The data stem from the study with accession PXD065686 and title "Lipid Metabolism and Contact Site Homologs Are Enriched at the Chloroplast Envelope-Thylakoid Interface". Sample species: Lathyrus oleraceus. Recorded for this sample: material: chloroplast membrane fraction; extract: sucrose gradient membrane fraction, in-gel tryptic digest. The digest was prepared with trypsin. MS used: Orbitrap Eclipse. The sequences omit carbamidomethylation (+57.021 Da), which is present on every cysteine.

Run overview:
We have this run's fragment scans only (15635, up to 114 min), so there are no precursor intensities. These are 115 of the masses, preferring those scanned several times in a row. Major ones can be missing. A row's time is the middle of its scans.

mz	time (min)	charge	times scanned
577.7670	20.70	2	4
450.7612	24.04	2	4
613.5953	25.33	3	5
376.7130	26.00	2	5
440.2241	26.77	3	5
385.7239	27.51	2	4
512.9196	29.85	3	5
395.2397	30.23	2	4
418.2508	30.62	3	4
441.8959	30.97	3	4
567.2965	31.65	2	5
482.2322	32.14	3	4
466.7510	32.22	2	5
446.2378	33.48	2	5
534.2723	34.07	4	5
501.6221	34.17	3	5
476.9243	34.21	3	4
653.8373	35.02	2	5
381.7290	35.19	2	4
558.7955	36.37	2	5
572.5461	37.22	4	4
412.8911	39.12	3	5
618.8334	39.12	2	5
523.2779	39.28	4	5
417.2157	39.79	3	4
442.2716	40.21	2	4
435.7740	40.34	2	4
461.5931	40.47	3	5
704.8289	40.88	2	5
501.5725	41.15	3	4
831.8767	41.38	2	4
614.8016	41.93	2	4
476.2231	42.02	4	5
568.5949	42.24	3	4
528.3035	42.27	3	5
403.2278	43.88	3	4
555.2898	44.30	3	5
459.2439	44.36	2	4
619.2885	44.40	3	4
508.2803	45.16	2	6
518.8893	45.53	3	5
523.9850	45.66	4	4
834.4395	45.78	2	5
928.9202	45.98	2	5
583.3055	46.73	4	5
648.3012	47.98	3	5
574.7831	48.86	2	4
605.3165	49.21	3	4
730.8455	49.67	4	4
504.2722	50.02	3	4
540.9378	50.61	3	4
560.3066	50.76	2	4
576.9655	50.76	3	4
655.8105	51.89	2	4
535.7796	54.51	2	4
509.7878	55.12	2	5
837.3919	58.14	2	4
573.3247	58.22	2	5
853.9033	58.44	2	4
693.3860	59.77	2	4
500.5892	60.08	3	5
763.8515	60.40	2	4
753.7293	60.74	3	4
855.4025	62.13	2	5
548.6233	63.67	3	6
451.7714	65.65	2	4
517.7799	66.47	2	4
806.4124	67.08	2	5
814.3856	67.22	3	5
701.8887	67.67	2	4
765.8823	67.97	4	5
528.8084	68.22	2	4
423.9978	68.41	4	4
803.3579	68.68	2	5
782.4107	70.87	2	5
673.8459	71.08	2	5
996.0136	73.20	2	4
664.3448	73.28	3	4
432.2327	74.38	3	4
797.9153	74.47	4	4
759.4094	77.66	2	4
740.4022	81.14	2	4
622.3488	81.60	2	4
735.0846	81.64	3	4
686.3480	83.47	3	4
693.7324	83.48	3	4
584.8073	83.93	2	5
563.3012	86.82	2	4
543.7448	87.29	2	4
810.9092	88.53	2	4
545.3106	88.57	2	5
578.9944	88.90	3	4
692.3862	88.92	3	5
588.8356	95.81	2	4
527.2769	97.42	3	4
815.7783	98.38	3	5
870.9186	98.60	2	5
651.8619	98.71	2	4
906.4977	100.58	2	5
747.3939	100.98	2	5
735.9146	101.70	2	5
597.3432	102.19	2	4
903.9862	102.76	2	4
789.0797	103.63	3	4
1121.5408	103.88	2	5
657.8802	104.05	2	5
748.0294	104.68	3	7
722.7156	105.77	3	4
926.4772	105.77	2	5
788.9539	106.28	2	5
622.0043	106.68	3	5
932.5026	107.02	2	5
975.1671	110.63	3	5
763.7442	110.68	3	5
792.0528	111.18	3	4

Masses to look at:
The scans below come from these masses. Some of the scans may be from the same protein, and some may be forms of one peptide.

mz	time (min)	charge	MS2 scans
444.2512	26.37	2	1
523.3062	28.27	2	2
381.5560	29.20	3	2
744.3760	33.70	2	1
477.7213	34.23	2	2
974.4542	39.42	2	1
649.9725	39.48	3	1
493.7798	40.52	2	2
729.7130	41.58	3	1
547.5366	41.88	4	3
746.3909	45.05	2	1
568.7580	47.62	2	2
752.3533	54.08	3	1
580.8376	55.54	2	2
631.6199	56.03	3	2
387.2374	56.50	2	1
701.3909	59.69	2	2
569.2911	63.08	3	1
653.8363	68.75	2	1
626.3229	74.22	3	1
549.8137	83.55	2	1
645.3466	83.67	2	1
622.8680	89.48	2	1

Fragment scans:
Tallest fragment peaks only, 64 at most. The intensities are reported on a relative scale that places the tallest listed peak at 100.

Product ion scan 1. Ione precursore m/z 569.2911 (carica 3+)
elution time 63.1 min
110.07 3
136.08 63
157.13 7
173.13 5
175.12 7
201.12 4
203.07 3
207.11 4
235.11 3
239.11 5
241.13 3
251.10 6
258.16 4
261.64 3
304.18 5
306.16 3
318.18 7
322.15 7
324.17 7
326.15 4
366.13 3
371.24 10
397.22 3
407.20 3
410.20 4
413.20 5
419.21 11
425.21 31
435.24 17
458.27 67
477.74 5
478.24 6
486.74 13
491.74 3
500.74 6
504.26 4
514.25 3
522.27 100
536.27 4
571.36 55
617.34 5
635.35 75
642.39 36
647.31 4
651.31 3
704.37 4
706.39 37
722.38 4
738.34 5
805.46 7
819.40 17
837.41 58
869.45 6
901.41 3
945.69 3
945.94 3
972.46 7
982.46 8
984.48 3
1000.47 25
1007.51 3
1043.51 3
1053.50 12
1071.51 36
Annotation: 110.07 H immonium, 136.08 Y immonium, 173.13 internal LS-CO, 175.12 y1, 201.12 internal LS, 203.07 internal SD, 207.11 internal YA-CO, 235.11 internal YA, 239.11 internal HT, 258.16 y2-CH4SO, 261.64 b5++, 306.16 b3-H2O, 318.18 b6++, 322.15 y2, 324.17 b3, 326.15 internal SHT, 366.13 internal SDY, 371.24 y3-CH4SO, 397.22 a4, 407.20 b4-H2O, 410.20 b8-H2O++, 413.20 internal PLSD, 419.21 b8++, 425.21 b4, 435.24 y3, 458.27 y4-CH4SO, 491.74 b9-H2O++, 500.74 b9++, 504.26 b5-H2O, 522.27 b5, 536.27 y14+++, 571.36 y5-CH4SO, 617.34 b6-H2O, 635.35 b6, 642.39 y6-CH4SO, 647.31 internal PLSDYA, 704.37 b7-H2O, 706.39 y6, 722.38 b7, 805.46 y7-CH4SO, 819.40 b8-H2O, 837.41 b8, 869.45 y7, 982.46 b9-H2O, 984.48 y8, 1000.47 b9, 1007.51 y9-CH4SO, 1043.51 a10, 1053.50 b10-H2O, 1071.51 b10
Sequence: VSHTPLSDYAISIM[Oxidation]R
How sure: secure

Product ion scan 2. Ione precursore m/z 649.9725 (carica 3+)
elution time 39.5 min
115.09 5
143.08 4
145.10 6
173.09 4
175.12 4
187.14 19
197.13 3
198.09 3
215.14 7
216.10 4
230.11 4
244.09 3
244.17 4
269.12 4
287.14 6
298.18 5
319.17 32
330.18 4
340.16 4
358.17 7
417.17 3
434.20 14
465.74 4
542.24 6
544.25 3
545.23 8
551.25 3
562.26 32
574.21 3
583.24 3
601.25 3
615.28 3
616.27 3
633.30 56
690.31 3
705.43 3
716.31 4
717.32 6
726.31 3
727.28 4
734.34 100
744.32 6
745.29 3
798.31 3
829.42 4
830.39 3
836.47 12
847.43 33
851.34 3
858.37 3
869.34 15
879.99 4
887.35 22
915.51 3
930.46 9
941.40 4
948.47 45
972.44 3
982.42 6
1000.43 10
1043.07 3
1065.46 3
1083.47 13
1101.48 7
Annotation: 115.09 a2, 143.08 b2, 145.10 internal TA-CO, 173.09 internal TA, 175.12 y1, 187.14 internal IT-CO, 197.13 internal IT-H2O, 198.09 internal ASG-H2O, 215.14 internal IT, 216.10 internal ASG, 230.11 b3, 244.09 internal QD, 269.12 b4-H2O, 287.14 b4, 319.17 y3, 330.18 a5, 340.16 b5-H2O, 358.17 b5, 417.17 y4-NH3, 434.20 y4, 465.74 y9-H2O++, 544.25 y5-H2O, 545.23 y5-NH3, 562.26 y5, 616.27 y6-NH3, 633.30 y6, 717.32 y7-NH3, 734.34 y7, 829.42 y8-H2O, 847.43 y8, 869.34 b12-H2O, 887.35 b12, 930.46 y9-H2O, 948.47 y9, 972.44 a13, 982.42 b13-H2O, 1000.43 b13, 1083.47 b14-H2O, 1101.48 b14
Sequence: AASGAGGEDGGGITLTAQDGSR
How sure: secure

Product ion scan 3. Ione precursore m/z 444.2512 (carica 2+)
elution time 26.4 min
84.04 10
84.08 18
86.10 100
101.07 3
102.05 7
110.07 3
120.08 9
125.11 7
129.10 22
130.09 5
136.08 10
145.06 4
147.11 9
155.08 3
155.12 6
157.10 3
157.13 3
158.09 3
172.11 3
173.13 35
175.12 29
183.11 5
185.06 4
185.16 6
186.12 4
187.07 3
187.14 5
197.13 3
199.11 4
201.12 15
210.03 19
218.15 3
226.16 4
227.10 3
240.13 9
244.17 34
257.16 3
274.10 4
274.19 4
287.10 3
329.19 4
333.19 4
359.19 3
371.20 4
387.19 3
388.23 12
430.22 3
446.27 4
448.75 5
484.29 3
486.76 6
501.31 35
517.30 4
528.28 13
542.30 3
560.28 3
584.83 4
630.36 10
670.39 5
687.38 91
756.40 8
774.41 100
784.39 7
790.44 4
Annotation: 86.10 L/I immonium, 145.06 internal SG, 158.09 y1-NH3, 173.13 a2, 175.12 y1, 183.11 b2-H2O, 187.07 internal GQ[Deamidated], 201.12 b2, 240.13 b3-H2O, 257.16 y2-NH3, 274.10 internal SGQ[Deamidated], 274.19 y2, 359.19 a4, 371.20 y3-NH3, 387.19 b4, 388.23 y3, 484.29 y4-NH3, 501.31 y4, 630.36 y5, 687.38 y6, 756.40 y7-H2O, 774.41 y7
Sequence: LSGQ[Deamidated]INVR
How sure: secure

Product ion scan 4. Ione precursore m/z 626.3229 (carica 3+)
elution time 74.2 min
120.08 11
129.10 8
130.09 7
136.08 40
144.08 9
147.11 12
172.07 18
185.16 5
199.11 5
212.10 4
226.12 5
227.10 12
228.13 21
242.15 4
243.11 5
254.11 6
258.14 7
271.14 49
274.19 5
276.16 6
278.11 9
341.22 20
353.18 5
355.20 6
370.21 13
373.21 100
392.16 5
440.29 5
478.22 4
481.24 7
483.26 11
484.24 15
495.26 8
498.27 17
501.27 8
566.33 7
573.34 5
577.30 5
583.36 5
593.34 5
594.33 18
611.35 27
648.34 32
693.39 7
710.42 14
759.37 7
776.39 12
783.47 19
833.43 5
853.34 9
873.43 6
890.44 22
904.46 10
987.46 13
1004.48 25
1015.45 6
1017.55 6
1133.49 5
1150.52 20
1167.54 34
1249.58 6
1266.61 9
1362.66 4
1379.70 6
Annotation: 120.08 F immonium, 129.10 y1-H2O, 130.09 y1-NH3, 136.08 Y immonium, 144.08 a2, 147.11 y1, 172.07 b2, 199.11 internal PE-CO, 226.12 internal QP, 227.10 internal PE, 228.13 internal VQ, 242.15 internal QL, 243.11 internal NQ, 254.11 b3-NH3, 258.14 y2-H2O, 271.14 b3, 276.16 y2, 278.11 internal YN, 341.22 internal VQL, 353.18 b4-NH3, 355.20 y3-H2O, 370.21 b4, 373.21 y3, 392.16 internal YNN, 440.29 internal VVQL, 481.24 b5-NH3, 483.26 y4-H2O, 484.24 y4-NH3, 498.27 b5, 501.27 y4, 583.36 a6, 593.34 b6-H2O, 594.33 b6-NH3, 611.35 b6, 648.34 y5, 693.39 b7-NH3, 710.42 b7, 759.37 y6-NH3, 776.39 y6, 890.44 y7, 987.46 y8-NH3, 1004.48 y8, 1150.52 y9-NH3, 1167.54 y9, 1249.58 y10-NH3, 1266.61 y10, 1362.66 y11-NH3, 1379.70 y11
Sequence: NGVVQLVYNNQFQPEK
How sure: secure

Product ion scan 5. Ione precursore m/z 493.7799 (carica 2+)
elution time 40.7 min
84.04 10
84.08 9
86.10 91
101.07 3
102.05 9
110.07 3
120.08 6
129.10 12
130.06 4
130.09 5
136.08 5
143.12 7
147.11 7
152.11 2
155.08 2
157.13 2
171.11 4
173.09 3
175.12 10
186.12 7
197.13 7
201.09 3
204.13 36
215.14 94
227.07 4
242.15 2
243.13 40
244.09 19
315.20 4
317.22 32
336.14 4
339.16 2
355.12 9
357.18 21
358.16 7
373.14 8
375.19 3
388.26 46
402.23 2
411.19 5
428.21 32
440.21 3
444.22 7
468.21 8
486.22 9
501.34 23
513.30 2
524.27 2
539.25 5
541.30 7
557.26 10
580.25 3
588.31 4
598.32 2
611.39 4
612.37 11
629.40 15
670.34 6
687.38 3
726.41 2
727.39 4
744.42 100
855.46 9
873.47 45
Annotation: 84.04 E-H2O immonium, 84.08 K-NH3 immonium, 86.10 L/I immonium, 101.07 Q immonium, 102.05 E immonium, 129.10 y1-H2O, 130.09 y1-NH3, 143.12 internal LG-CO, 147.11 y1, 171.11 internal LG, 186.12 y2-H2O, 204.13 y2, 215.14 a2, 242.15 internal QI, 243.13 b2, 244.09 internal DQ, 315.20 y6++, 317.22 y3, 355.12 internal EDQ-H2O, 357.18 internal DQI, 358.16 b3, 373.14 internal EDQ, 388.26 y4, 428.21 internal DQIA, 468.21 b4-H2O, 486.22 b4, 501.34 y5, 612.37 y6-NH3, 629.40 y6, 670.34 b6, 726.41 y7-H2O, 744.42 y7, 855.46 y8-H2O, 873.47 y8
Sequence: LEDQIALGK
How sure: secure

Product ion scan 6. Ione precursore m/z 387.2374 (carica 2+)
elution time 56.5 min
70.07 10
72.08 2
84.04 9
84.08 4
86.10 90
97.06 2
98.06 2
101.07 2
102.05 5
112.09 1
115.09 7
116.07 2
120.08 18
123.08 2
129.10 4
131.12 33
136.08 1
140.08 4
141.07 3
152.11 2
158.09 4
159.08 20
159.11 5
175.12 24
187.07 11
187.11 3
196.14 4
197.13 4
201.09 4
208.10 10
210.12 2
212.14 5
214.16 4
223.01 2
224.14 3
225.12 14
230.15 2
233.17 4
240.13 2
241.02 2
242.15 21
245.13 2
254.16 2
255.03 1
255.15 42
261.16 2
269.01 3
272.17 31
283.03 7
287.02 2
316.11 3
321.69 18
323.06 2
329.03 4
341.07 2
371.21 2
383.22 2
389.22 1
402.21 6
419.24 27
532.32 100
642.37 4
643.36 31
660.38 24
Annotation: 86.10 L/I immonium, 112.09 R-NH3 immonium, 158.09 y1-NH3, 175.12 y1, 214.16 a3, 224.14 b3-H2O, 242.15 b3, 245.13 internal LM, 402.21 y3-NH3, 419.24 y3, 532.32 y4, 643.36 y6-NH3, 660.38 y6
Sequence: IGALMLR
How sure: probable

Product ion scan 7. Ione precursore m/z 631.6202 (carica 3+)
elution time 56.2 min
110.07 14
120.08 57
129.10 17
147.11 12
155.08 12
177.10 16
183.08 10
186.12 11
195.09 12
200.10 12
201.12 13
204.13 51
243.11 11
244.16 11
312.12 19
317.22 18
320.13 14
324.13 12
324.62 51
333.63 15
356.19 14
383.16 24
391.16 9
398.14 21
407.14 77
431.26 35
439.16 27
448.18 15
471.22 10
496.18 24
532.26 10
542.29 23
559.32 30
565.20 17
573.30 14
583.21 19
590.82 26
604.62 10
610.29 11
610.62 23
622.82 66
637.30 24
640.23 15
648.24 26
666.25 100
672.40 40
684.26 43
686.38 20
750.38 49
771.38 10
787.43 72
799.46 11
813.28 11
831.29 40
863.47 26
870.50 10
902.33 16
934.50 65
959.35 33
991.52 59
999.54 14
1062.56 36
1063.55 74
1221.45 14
Annotation: 110.07 H immonium, 120.08 F immonium, 129.10 y1-H2O, 147.11 y1, 186.12 y2-H2O, 195.09 b2, 204.13 y2, 243.11 internal QN, 317.22 y3, 320.13 internal TM[Oxidation]A, 324.13 b3, 333.63 b7-NH3++, 356.19 internal IQN, 391.16 internal AGFD, 407.14 b8-NH3++, 431.26 y4, 471.22 internal DIQN, 542.29 y5-NH3, 559.32 y5, 565.20 b6-NH3, 666.25 b7-NH3, 672.40 y6, 787.43 y7, 813.28 b8-NH3, 934.50 y8, 991.52 y9, 1062.56 y10
Sequence: HGENGSTM[Oxidation]AGFDIQNIGK with an M+1 precursor
How sure: probable

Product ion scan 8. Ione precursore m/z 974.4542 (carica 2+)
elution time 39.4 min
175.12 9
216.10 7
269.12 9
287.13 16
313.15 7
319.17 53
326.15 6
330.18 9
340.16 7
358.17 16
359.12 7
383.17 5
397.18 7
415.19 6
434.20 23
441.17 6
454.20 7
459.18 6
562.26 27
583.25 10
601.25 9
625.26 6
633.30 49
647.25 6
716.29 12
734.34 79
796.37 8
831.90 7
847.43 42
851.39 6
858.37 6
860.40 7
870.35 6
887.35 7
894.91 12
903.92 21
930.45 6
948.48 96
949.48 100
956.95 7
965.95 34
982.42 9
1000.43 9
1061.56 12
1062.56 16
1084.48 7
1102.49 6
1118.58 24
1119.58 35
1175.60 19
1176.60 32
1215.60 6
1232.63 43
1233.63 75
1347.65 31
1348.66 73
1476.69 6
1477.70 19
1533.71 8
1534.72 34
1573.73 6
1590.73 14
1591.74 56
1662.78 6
Same neutral mass as scan 2, at another charge and at about the same time. Shared peaks include that scan's y1, y3, y4, y5, y6, y7, y8 and y9.
Annotation: 175.12 y1, 216.10 internal ASG, 269.12 b4-H2O, 287.13 b4, 319.17 y3, 330.18 a5, 340.16 b5-H2O, 358.17 b5, 359.12 internal GGED, 397.18 b6-H2O, 415.19 b6, 434.20 y4, 454.20 b7-H2O, 562.26 y5, 583.25 b8-H2O, 601.25 b8, 633.30 y6, 716.29 b9, 734.34 y7, 847.43 y8, 851.39 y19-NH3++, 887.35 b12, 894.91 y20-NH3++, 948.48 y9, 949.48 y9 M+1, 965.95 parent-NH3++, 982.42 b13-H2O, 1000.43 b13, 1061.56 y10, 1118.58 y11, 1175.60 y12, 1215.60 y13-NH3, 1232.63 y13, 1347.65 y14, 1476.69 y15, 1533.71 y16, 1590.73 y17
Sequence: AASGAGGEDGGGITLTAQDGSR
How sure: secure

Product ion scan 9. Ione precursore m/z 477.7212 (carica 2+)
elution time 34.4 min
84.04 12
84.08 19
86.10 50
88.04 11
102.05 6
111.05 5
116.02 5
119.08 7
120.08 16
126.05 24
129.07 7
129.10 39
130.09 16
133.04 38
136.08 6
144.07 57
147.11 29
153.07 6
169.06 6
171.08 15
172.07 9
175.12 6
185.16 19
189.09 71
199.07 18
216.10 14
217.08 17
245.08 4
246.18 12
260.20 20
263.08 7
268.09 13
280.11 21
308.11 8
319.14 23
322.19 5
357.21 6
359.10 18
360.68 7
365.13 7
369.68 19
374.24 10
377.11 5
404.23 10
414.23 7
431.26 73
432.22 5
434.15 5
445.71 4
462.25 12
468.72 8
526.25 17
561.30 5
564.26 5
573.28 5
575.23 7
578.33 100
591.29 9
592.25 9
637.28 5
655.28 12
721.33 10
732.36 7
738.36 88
Annotation: 84.08 K-NH3 immonium, 86.10 L/I immonium, 88.04 a1, 120.08 F immonium, 129.10 y1-H2O, 130.09 y1-NH3, 133.04 C(cam) immonium, 147.11 y1, 172.07 internal GN, 189.09 a2, 199.07 b2-H2O, 217.08 b2, 260.20 y2, 280.11 internal CF-CO, 308.11 internal CF, 319.14 internal FGN, 357.21 y3-NH3, 359.10 b3-H2O, 365.13 internal CFG, 369.68 y6++, 374.24 y3, 377.11 b3, 414.23 y4-NH3, 431.26 y4, 432.22 internal FGNL, 468.72 parent-H2O++, 561.30 y5-NH3, 578.33 y5, 721.33 y6-NH3, 738.36 y6
Sequence: DTCFGNLK
How sure: secure

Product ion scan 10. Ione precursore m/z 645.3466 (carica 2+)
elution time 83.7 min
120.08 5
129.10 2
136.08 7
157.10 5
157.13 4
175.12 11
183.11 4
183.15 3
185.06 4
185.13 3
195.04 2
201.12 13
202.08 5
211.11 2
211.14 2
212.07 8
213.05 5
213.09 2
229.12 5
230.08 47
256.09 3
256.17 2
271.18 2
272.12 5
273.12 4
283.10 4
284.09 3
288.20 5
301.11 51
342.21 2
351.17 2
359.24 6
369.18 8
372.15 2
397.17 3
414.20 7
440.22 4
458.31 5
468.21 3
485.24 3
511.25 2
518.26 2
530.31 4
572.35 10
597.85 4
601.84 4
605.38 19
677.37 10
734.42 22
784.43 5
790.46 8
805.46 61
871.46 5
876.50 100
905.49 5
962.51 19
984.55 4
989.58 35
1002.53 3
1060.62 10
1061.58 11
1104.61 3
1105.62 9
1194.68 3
Annotation: 120.08 F immonium, 157.13 internal AL-CO, 175.12 y1, 185.13 internal AL, 202.08 a2, 212.07 b2-H2O, 213.05 b2-NH3, 230.08 b2, 256.17 internal ALA, 271.18 y2-NH3, 272.12 internal AAE, 273.12 a3, 283.10 b3-H2O, 284.09 b3-NH3, 288.20 y2, 301.11 b3, 342.21 y3-NH3, 359.24 y3, 397.17 b4-NH3, 414.20 b4, 458.31 y4, 468.21 b5-NH3, 485.24 b5, 605.38 y5, 734.42 y6, 805.46 y7, 876.50 y8, 989.58 y9, 1060.62 y10
Sequence: DNALAAEFVAIR
How sure: secure
Probable co-eluting peptide: YSEITFPILSPDPATKR (3+), giving 572.35 y5, 784.43 y7, 871.46 y8, 984.55 y9, 1194.68 y11

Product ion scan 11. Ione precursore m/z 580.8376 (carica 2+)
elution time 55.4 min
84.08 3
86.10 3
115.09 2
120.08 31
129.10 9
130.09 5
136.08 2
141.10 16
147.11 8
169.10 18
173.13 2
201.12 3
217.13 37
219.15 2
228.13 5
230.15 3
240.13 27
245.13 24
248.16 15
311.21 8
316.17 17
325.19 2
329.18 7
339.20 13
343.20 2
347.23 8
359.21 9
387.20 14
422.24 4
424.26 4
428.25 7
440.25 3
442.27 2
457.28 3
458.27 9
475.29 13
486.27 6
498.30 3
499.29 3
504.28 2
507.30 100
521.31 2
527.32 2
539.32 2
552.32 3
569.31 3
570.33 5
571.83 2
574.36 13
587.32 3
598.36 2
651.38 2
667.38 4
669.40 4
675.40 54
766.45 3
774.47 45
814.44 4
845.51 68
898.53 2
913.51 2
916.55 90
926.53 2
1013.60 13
Annotation: 84.08 K-NH3 immonium, 120.08 F immonium, 129.10 y1-H2O, 130.09 y1-NH3, 141.10 internal PA-CO, 147.11 y1, 169.10 internal PA, 173.13 internal VT-CO, 201.12 internal VT, 217.13 a2, 228.13 internal VQ, 230.15 y2-H2O, 240.13 internal PAA, 245.13 b2, 248.16 y2, 316.17 b3, 329.18 internal TVQ, 339.20 internal PAAV, 343.20 internal AAVT, 347.23 y3, 359.21 a4, 387.20 b4, 428.25 internal VTVQ, 440.25 internal PAAVT, 457.28 y4-H2O, 475.29 y4, 486.27 b5, 498.30 y10-H2O++, 507.30 y10++, 539.32 internal PAAVTV, 569.31 b6-H2O, 571.83 parent-H2O++, 574.36 y5, 587.32 b6, 675.40 y6, 774.47 y7, 814.44 b8, 845.51 y8, 898.53 y9-H2O, 913.51 b9, 916.55 y9, 1013.60 y10
Sequence: FPAAVTVQVTK
How sure: secure

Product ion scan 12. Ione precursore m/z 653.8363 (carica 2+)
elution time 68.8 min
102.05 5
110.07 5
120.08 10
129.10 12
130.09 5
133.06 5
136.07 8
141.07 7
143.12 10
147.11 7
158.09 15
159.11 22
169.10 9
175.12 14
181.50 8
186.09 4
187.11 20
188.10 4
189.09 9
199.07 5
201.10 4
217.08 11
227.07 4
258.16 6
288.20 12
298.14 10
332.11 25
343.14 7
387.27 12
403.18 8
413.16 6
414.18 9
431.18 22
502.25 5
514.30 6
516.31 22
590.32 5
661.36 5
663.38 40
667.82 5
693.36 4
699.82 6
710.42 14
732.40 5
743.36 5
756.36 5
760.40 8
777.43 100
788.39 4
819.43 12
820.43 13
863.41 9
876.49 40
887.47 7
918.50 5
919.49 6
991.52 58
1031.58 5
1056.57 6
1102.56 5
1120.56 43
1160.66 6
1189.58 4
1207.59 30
Annotation: 102.05 E immonium, 120.08 F immonium, 158.09 y1-NH3, 159.11 a2, 169.10 b2-H2O, 175.12 y1, 187.11 b2, 189.09 internal SE-CO, 199.07 internal SE-H2O, 217.08 internal SE, 288.20 y2, 298.14 b3-H2O, 332.11 internal SED, 387.27 y3, 403.18 a4, 413.16 b4-H2O, 431.18 b4, 516.31 y4, 663.38 y5, 760.40 y6-NH3, 777.43 y6, 876.49 y7, 991.52 y8, 1102.56 y9-H2O, 1120.56 y9, 1189.58 y10-H2O, 1207.59 y10
Sequence: VSEDVNFEVLR
How sure: secure

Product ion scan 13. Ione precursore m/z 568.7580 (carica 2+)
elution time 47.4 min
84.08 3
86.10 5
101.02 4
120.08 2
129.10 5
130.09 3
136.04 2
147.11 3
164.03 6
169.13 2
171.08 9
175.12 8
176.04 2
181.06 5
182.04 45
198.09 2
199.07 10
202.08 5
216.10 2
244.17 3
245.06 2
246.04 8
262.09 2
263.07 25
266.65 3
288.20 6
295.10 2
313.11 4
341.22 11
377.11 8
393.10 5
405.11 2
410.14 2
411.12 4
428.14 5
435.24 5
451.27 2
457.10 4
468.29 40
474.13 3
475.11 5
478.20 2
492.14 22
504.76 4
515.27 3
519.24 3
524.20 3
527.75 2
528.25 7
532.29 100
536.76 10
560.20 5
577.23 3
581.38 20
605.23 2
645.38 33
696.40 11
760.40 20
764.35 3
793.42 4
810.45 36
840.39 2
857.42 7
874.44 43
Annotation: 86.10 L/I immonium, 175.12 y1, 199.07 b2-CH4SO, 245.06 b2-H2O, 262.09 internal M[Oxidation]N, 263.07 b2, 266.65 y4++, 288.20 y2, 313.11 b3-CH4SO, 377.11 b3, 428.14 b4-CH4SO, 435.24 y3, 468.29 y4-CH4SO, 474.13 b4-H2O, 475.11 b4-NH3, 492.14 b4, 515.27 y4-NH3, 532.29 y4, 536.76 parent-CH4SO++, 577.23 a5, 581.38 y5-CH4SO, 605.23 b5, 645.38 y5, 696.40 y6-CH4SO, 760.40 y6, 810.45 y7-CH4SO, 857.42 y7-NH3, 874.44 y7
Sequence: DM[Oxidation]NDLPM[Oxidation]LR
How sure: secure

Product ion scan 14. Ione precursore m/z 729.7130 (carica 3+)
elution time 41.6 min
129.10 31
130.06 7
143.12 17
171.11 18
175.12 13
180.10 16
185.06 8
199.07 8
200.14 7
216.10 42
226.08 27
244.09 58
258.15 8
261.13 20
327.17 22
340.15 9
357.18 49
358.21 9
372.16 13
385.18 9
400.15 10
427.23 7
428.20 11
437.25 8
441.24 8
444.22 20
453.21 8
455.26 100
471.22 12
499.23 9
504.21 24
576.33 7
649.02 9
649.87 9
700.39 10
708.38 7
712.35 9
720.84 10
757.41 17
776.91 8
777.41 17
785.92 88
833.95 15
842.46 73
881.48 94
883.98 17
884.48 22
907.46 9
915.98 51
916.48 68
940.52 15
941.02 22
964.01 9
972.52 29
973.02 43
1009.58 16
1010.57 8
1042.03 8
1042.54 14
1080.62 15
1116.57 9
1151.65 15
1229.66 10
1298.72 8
Annotation: 129.10 y1-H2O, 143.12 internal LG-CO, 171.11 internal LG, 200.14 internal AK, 216.10 a2, 226.08 b2-H2O, 244.09 b2, 261.13 internal LM[Oxidation], 340.15 b3-NH3, 357.18 b3, 358.21 y3, 427.23 internal KPNS, 437.25 y4-H2O, 441.24 y8++, 455.26 y4, 504.21 b4, 576.33 y11++, 649.87 y12++, 700.39 y13++, 708.38 parent-CH4SO+++, 757.41 y14++, 776.91 y15-H2O++, 777.41 y15-NH3++, 785.92 y15++, 833.95 y16-NH3++, 842.46 y16++, 881.48 y8, 883.98 y17-CH4SO++, 884.48 y17-CH4SO++ M+1, 907.46 y17-NH3++, 915.98 y17++, 916.48 y17++ M+1, 940.52 y18-CH4SO++, 941.02 y18-CH4SO++ M+1, 964.01 y18-NH3++, 972.52 y18++, 973.02 y18++ M+1, 1009.58 y9, 1080.62 y10, 1151.65 y11, 1298.72 y12
Sequence: NELM[Oxidation]LGNTFAAKPNSKPPNK
How sure: secure

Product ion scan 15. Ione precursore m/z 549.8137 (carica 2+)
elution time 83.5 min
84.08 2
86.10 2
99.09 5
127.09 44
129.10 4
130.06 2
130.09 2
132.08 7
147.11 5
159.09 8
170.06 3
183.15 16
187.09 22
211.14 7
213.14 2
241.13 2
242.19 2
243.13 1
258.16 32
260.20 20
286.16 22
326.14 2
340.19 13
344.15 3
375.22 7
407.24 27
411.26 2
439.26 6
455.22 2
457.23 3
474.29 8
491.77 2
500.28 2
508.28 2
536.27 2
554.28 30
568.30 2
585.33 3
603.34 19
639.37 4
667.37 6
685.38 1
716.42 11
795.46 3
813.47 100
Annotation: 84.08 K-NH3 immonium, 86.10 L/I immonium, 129.10 y1-H2O, 130.09 y1-NH3, 147.11 y1, 159.09 W immonium, 183.15 internal PI-CO, 211.14 internal PI, 242.19 y2-H2O, 243.13 internal IE, 258.16 a2, 260.20 y2, 286.16 b2, 326.14 internal EVD-H2O, 340.19 internal PIE, 344.15 internal EVD, 375.22 y3, 407.24 y7++, 439.26 internal PIEV, 457.23 internal IEVD, 474.29 y4, 491.77 y8-NH3++, 500.28 y8++, 554.28 internal PIEVD, 585.33 y5-H2O, 603.34 y5, 667.37 internal PIEVDL, 716.42 y6, 795.46 y7-H2O, 813.47 y7
Sequence: VWPIEVDLK
How sure: secure

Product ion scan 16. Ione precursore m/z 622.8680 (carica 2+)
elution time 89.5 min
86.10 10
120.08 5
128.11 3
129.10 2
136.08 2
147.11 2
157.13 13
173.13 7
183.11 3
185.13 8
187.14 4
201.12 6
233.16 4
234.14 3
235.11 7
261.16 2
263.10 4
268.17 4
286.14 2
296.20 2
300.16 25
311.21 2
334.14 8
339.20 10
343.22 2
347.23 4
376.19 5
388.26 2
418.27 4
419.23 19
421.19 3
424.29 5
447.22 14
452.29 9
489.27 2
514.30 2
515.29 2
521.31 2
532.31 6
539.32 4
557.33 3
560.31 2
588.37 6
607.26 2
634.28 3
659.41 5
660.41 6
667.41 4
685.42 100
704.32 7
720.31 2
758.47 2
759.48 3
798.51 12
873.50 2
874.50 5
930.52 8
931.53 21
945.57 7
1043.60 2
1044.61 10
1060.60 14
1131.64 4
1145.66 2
Annotation: 86.10 L/I immonium, 120.08 F immonium, 129.10 y1-H2O, 147.11 y1, 157.13 a2, 185.13 b2, 233.16 internal FI-CO, 234.14 y2, 235.11 internal DF-CO, 261.16 internal FI, 263.10 internal DF, 268.17 internal IPG, 300.16 b3, 334.14 internal ADF, 339.20 internal PGLA, 343.22 y7++, 347.23 y3, 376.19 internal DFI, 418.27 y4, 419.23 a4, 447.22 b4, 452.29 internal PGLAL, 532.31 a5, 539.32 internal PGLALS, 560.31 b5, 588.37 y6, 667.41 y7-H2O, 685.42 y7, 798.51 y8, 945.57 y9, 1060.60 y10, 1131.64 y11
Sequence: LADFIPGLALSK
How sure: secure
Probable co-eluting peptide: VTIGDVASLAGLK (2+), giving 201.12 b2, 388.26 y4, 659.41 y7, 758.47 y8, 930.52 y10, 1043.60 y11

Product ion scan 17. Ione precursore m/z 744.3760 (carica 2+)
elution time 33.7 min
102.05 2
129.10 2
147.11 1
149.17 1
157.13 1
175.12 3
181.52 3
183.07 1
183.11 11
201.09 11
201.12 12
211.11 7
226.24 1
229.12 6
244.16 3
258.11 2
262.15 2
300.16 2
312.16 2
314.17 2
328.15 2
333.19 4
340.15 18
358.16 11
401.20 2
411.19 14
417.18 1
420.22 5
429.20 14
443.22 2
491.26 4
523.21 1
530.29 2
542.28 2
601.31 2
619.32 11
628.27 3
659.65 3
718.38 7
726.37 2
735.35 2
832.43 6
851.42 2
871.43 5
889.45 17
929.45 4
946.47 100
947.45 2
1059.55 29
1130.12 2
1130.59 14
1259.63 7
Annotation: 102.05 a1, 175.12 y1, 183.07 internal EA-H2O, 201.09 internal EA, 201.12 a2, 211.11 b2-H2O, 229.12 b2, 262.15 y2, 300.16 internal VEA, 314.17 internal EAI, 333.19 y3, 340.15 b3-H2O, 358.16 b3, 401.20 a4, 411.19 b4-H2O, 420.22 y4, 429.20 b4, 491.26 y5, 542.28 b5, 601.31 y6-H2O, 619.32 y6, 718.38 y7, 832.43 y8, 851.42 b9-H2O, 889.45 y9, 929.45 y10-NH3, 946.47 y10, 1059.55 y11, 1130.59 y12, 1259.63 y13
Sequence: EVEAIGGNVQASASR
How sure: secure

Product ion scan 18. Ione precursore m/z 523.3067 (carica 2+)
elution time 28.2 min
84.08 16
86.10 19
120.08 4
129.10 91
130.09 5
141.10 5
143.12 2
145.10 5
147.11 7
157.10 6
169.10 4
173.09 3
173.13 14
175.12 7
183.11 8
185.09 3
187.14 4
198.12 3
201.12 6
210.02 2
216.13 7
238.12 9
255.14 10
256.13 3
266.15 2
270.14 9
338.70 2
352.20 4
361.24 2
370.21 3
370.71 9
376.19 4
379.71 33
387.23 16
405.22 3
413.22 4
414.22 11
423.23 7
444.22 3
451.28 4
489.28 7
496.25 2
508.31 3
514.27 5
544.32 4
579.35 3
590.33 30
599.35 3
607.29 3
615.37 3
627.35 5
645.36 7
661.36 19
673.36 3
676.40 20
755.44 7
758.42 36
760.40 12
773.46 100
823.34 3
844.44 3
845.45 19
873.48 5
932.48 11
Annotation: 84.08 K-NH3 immonium, 86.10 L/I immonium, 120.08 F immonium, 129.10 y1-H2O, 130.09 y1-NH3, 147.11 y1, 255.14 b3-H2O, 256.13 b3-NH3, 266.15 internal PPA, 338.70 y6++, 352.20 b4-H2O, 361.24 y3, 370.21 b4, 387.23 y7++, 413.22 internal PPAF, 451.28 y8++, 508.31 y4, 579.35 y5, 627.35 internal PPAFTL, 676.40 y6, 755.44 y7-H2O, 773.46 y7
Sequence: GSKPPAFTLK
How sure: secure

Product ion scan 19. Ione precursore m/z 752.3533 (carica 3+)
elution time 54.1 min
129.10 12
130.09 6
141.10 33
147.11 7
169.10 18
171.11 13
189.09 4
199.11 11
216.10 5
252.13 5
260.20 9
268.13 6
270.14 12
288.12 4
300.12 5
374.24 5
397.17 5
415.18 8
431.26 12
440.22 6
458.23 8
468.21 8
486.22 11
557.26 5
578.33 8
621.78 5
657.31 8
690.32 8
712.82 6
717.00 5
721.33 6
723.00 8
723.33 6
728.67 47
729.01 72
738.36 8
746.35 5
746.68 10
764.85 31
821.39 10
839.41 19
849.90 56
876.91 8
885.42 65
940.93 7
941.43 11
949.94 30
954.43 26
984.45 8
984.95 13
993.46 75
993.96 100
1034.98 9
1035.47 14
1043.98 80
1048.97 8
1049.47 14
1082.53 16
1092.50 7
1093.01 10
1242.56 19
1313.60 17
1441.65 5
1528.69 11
Relative to scan 9, the neutral mass is about 1300.61 Da heavier. Shared peaks include that scan's y1, y2, y3, y4, y5 and y6.
Annotation: 129.10 y1-H2O, 130.09 y1-NH3, 141.10 a2, 147.11 y1, 169.10 b2, 171.11 internal GL, 189.09 internal TS, 199.11 internal PT, 216.10 internal SQ, 252.13 b3-H2O, 260.20 y2, 270.14 b3, 288.12 internal SEA, 374.24 y3, 415.18 internal PTSE, 431.26 y4, 458.23 a5, 468.21 b5-H2O, 486.22 b5, 557.26 b6, 578.33 y5, 621.78 y10++, 657.31 y11++, 712.82 y12-NH3++, 721.33 y12++, 728.67 y20+++, 729.01 y20+++ M+1, 738.36 y6, 746.35 parent-H2O+++, 746.68 parent-H2O+++ M+1, 764.85 y13++, 821.39 y14++, 839.41 y7, 849.90 y15++, 876.91 y16-NH3++, 885.42 y16++, 940.93 y17-H2O++, 941.43 y17-NH3++, 949.94 y17++, 954.43 y8, 984.45 y18-H2O++, 984.95 y18-NH3++, 993.46 y18++, 993.96 y18++ M+1, 1034.98 y19-H2O++, 1035.47 y19-NH3++, 1043.98 y19++, 1082.53 y9, 1092.50 y20++, 1093.01 y20++ M+1, 1242.56 y10, 1313.60 y11, 1441.65 y12, 1528.69 y13
Sequence: APTSEAGLSQACKDTCFGNLK
How sure: secure

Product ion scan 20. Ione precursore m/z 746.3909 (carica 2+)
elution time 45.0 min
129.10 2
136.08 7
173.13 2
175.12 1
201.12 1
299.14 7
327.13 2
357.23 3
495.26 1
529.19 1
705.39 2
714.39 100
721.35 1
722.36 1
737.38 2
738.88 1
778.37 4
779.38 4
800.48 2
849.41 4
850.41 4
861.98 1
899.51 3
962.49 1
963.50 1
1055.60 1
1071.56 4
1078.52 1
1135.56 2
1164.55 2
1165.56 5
Annotation: 173.13 a2, 175.12 y1, 201.12 b2, 357.23 b3, 714.39 parent-CH4SO++, 737.38 parent-H2O++, 899.51 b8, 1071.56 y10-CH4SO, 1135.56 y10
Sequence: SIRPNLFAPSM[Oxidation]SR
How sure: probable

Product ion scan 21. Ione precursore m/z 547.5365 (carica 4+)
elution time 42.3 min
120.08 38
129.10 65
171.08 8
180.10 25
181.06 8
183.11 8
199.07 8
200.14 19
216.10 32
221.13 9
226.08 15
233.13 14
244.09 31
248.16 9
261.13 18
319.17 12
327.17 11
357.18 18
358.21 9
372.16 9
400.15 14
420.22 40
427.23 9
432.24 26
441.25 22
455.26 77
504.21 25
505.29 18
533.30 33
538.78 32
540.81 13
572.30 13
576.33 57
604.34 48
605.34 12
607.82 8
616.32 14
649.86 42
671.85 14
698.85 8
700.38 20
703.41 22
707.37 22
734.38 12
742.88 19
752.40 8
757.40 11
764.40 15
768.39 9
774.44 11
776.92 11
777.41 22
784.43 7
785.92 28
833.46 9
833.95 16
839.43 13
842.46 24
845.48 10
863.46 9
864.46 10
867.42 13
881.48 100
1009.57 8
The same neutral mass as scan 14, in a different charge state. Shared peaks include that scan's y8, y8++, y11++, y12++, y13++, y14++, y15++ and y16++.
Annotation: 120.08 F immonium, 129.10 y1-H2O, 200.14 internal AK, 216.10 a2, 226.08 b2-H2O, 233.13 internal LM[Oxidation]-CO, 244.09 b2, 261.13 internal LM[Oxidation], 357.18 b3, 358.21 y3, 427.23 internal KPNS, 432.24 y8-H2O++, 441.25 y8++, 455.26 y4, 504.21 b4, 505.29 y9++, 540.81 y10++, 576.33 y11++, 649.86 y12++, 700.38 y13++, 757.40 y14++, 776.92 y15-H2O++, 777.41 y15-NH3++, 784.43 y7, 785.92 y15++, 833.46 y16-H2O++, 833.95 y16-NH3++, 842.46 y16++, 864.46 y8-NH3, 881.48 y8
Sequence: NELM[Oxidation]LGNTFAAKPNSKPPNK
How sure: secure

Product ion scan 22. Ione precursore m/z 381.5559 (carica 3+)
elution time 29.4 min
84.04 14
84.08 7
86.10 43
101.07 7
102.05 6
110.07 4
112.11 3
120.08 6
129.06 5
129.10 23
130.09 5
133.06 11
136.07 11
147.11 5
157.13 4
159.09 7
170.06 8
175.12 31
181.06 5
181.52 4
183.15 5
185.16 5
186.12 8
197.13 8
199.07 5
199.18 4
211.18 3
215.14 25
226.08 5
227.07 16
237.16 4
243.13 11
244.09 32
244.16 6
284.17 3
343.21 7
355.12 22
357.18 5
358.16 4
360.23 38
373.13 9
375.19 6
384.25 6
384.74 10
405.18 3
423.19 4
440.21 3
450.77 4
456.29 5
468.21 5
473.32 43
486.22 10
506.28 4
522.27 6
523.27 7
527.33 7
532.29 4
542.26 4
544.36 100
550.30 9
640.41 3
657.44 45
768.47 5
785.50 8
Compared with scan 5, the neutral mass is about 156.10 Da heavier. Shared peaks include scan 5's b2, b3 and b4. Moved by the same mass: that scan's y2 to 360.23 (y3 here), y3 to 473.32 (y4 here), y4 to 544.36 (y5 here), y5 to 657.44 (y6 here), y6 to 785.50 (y7 here).
Annotation: 84.04 E-H2O immonium, 84.08 K-NH3 immonium, 86.10 L/I immonium, 101.07 Q immonium, 102.05 E immonium, 175.12 y1, 186.12 internal GK, 215.14 a2, 237.16 y4++, 243.13 b2, 244.09 internal DQ, 343.21 y3-NH3, 355.12 internal EDQ-H2O, 357.18 internal DQI, 358.16 b3, 360.23 y3, 373.13 internal EDQ, 384.74 y7-NH3++, 450.77 y8++, 456.29 y4-NH3, 468.21 b4-H2O, 473.32 y4, 486.22 b4, 506.28 y9-H2O++, 527.33 y5-NH3, 544.36 y5, 640.41 y6-NH3, 657.44 y6, 768.47 y7-NH3, 785.50 y7
Sequence: LEDQIALGKR
How sure: secure

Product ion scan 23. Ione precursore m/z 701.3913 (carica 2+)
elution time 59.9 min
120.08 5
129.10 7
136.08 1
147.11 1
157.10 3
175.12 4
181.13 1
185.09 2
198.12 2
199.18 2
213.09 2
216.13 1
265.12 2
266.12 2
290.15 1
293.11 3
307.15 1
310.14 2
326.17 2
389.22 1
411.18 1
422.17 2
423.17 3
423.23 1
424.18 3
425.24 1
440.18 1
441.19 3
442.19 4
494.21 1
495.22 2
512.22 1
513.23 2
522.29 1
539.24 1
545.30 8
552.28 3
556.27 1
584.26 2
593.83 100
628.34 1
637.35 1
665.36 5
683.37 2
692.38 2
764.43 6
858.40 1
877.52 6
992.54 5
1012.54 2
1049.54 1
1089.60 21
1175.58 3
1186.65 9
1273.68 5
Annotation: 136.08 Y immonium, 157.10 internal SP-CO, 175.12 y1, 185.09 internal SP, 198.12 b2-H2O, 213.09 internal PD, 216.13 b2, 290.15 y2, 310.14 internal PPD, 326.17 internal PDI, 389.22 y3, 423.23 internal PPDI, 425.24 internal PDIV, 522.29 internal PPDIV, 545.30 y9++, 552.28 y4, 593.83 y10++, 628.34 y11-H2O++, 637.35 y11++, 665.36 y5, 692.38 parent-H2O++, 764.43 y6, 877.52 y7, 992.54 y8, 1089.60 y9, 1186.65 y10, 1273.68 y11
Sequence: KSPPDIVLYVDR
How sure: secure

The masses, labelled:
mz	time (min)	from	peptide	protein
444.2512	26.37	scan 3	LSGQ[Deamidated]INVR	AIG1-type G domain-containing protein (A0A9D4VKW4)
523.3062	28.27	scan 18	GSKPPAFTLK	Peroxiredoxin Q, chloroplastic (A0A9D5AKE0)
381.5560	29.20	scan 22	LEDQIALGKR	AIG1-type G domain-containing protein (A0A9D4VKW4)
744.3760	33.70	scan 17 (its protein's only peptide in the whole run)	EVEAIGGNVQASASR	Complex III subunit II (A0A9D4VI25) (rests on one peptide)
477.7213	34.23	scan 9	DTCFGNLK	Tocopherol cyclase (A0A9D5ACW0)
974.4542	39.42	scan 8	AASGAGGEDGGGITLTAQDGSR	AIG1-type G domain-containing protein (A0A9D4VKW4)
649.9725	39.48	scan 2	AASGAGGEDGGGITLTAQDGSR	AIG1-type G domain-containing protein (A0A9D4VKW4)
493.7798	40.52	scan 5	LEDQIALGK	AIG1-type G domain-containing protein (A0A9D4VKW4)
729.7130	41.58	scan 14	NELM[Oxidation]LGNTFAAKPNSKPPNK	Tocopherol cyclase (A0A9D5ACW0)
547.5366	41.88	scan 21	NELM[Oxidation]LGNTFAAKPNSKPPNK	Tocopherol cyclase (A0A9D5ACW0)
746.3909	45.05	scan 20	SIRPNLFAPSM[Oxidation]SR	AIG1-type G domain-containing protein (A0A9D4VKW4)
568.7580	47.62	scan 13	DM[Oxidation]NDLPM[Oxidation]LR	AIG1-type G domain-containing protein (A0A9D4VKW4)
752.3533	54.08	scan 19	APTSEAGLSQACKDTCFGNLK	Tocopherol cyclase (A0A9D5ACW0)
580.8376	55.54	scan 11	FPAAVTVQVTK	AIG1-type G domain-containing protein (A0A9D4VKW4)
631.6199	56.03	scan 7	HGENGSTM[Oxidation]AGFDIQNIGK with an M+1 precursor	AIG1-type G domain-containing protein (A0A9D4VKW4)
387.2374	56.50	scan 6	IGALMLR	Uncharacterized protein (A0A9D5AC14)
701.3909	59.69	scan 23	KSPPDIVLYVDR	AIG1-type G domain-containing protein (A0A9D4VKW4)
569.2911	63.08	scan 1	VSHTPLSDYAISIM[Oxidation]R	Uncharacterized protein (A0A9D5AVE4)
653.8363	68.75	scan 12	VSEDVNFEVLR	Uncharacterized protein (A0A9D5A003)
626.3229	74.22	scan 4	NGVVQLVYNNQFQPEK	Peroxiredoxin Q, chloroplastic (A0A9D5AKE0)
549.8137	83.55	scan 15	VWPIEVDLK	Uncharacterized protein (A0A9D5AVE4)
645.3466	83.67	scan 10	DNALAAEFVAIR	Uncharacterized protein (A0A9D5AC14)
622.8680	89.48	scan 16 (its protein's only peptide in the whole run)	LADFIPGLALSK	Coenzyme Q-binding protein COQ10 START domain-containing protein (A0A9D4WDI5) (rests on one peptide)

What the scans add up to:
- Scans 1 and 15: 2 peptides of Uncharacterized protein (KIW84_031567, A0A9D5AVE4). These scans cover residues 34-48 and 86-94 of its 124 residues.
- Scans 2, 3, 5, 7, 8, 11, 13, 20, 22 and 23: 9 peptides of AIG1-type G domain-containing protein (KIW84_071688, A0A9D4VKW4). These scans cover residues 684-705, 728-740, 907-918, 925-933, 1253-1263, 1280-1297, 1336-1345 and 1424-1431 of its 1467 residues.
- Scans 4 and 18: 2 peptides of Peroxiredoxin Q, chloroplastic (KIW84_040684, A0A9D5AKE0). These scans cover residues 79-88 and 196-211 of its 223 residues.
- Scans 6 and 10: 2 peptides of Uncharacterized protein (KIW84_050406, A0A9D5AC14). These scans cover residues 121-132 and 398-404 of its 409 residues.
- Scans 9, 14, 19 and 21: 3 peptides of Tocopherol cyclase (KIW84_050747, A0A9D5ACW0). These scans cover residues 169-188 and 399-419 of its 491 residues.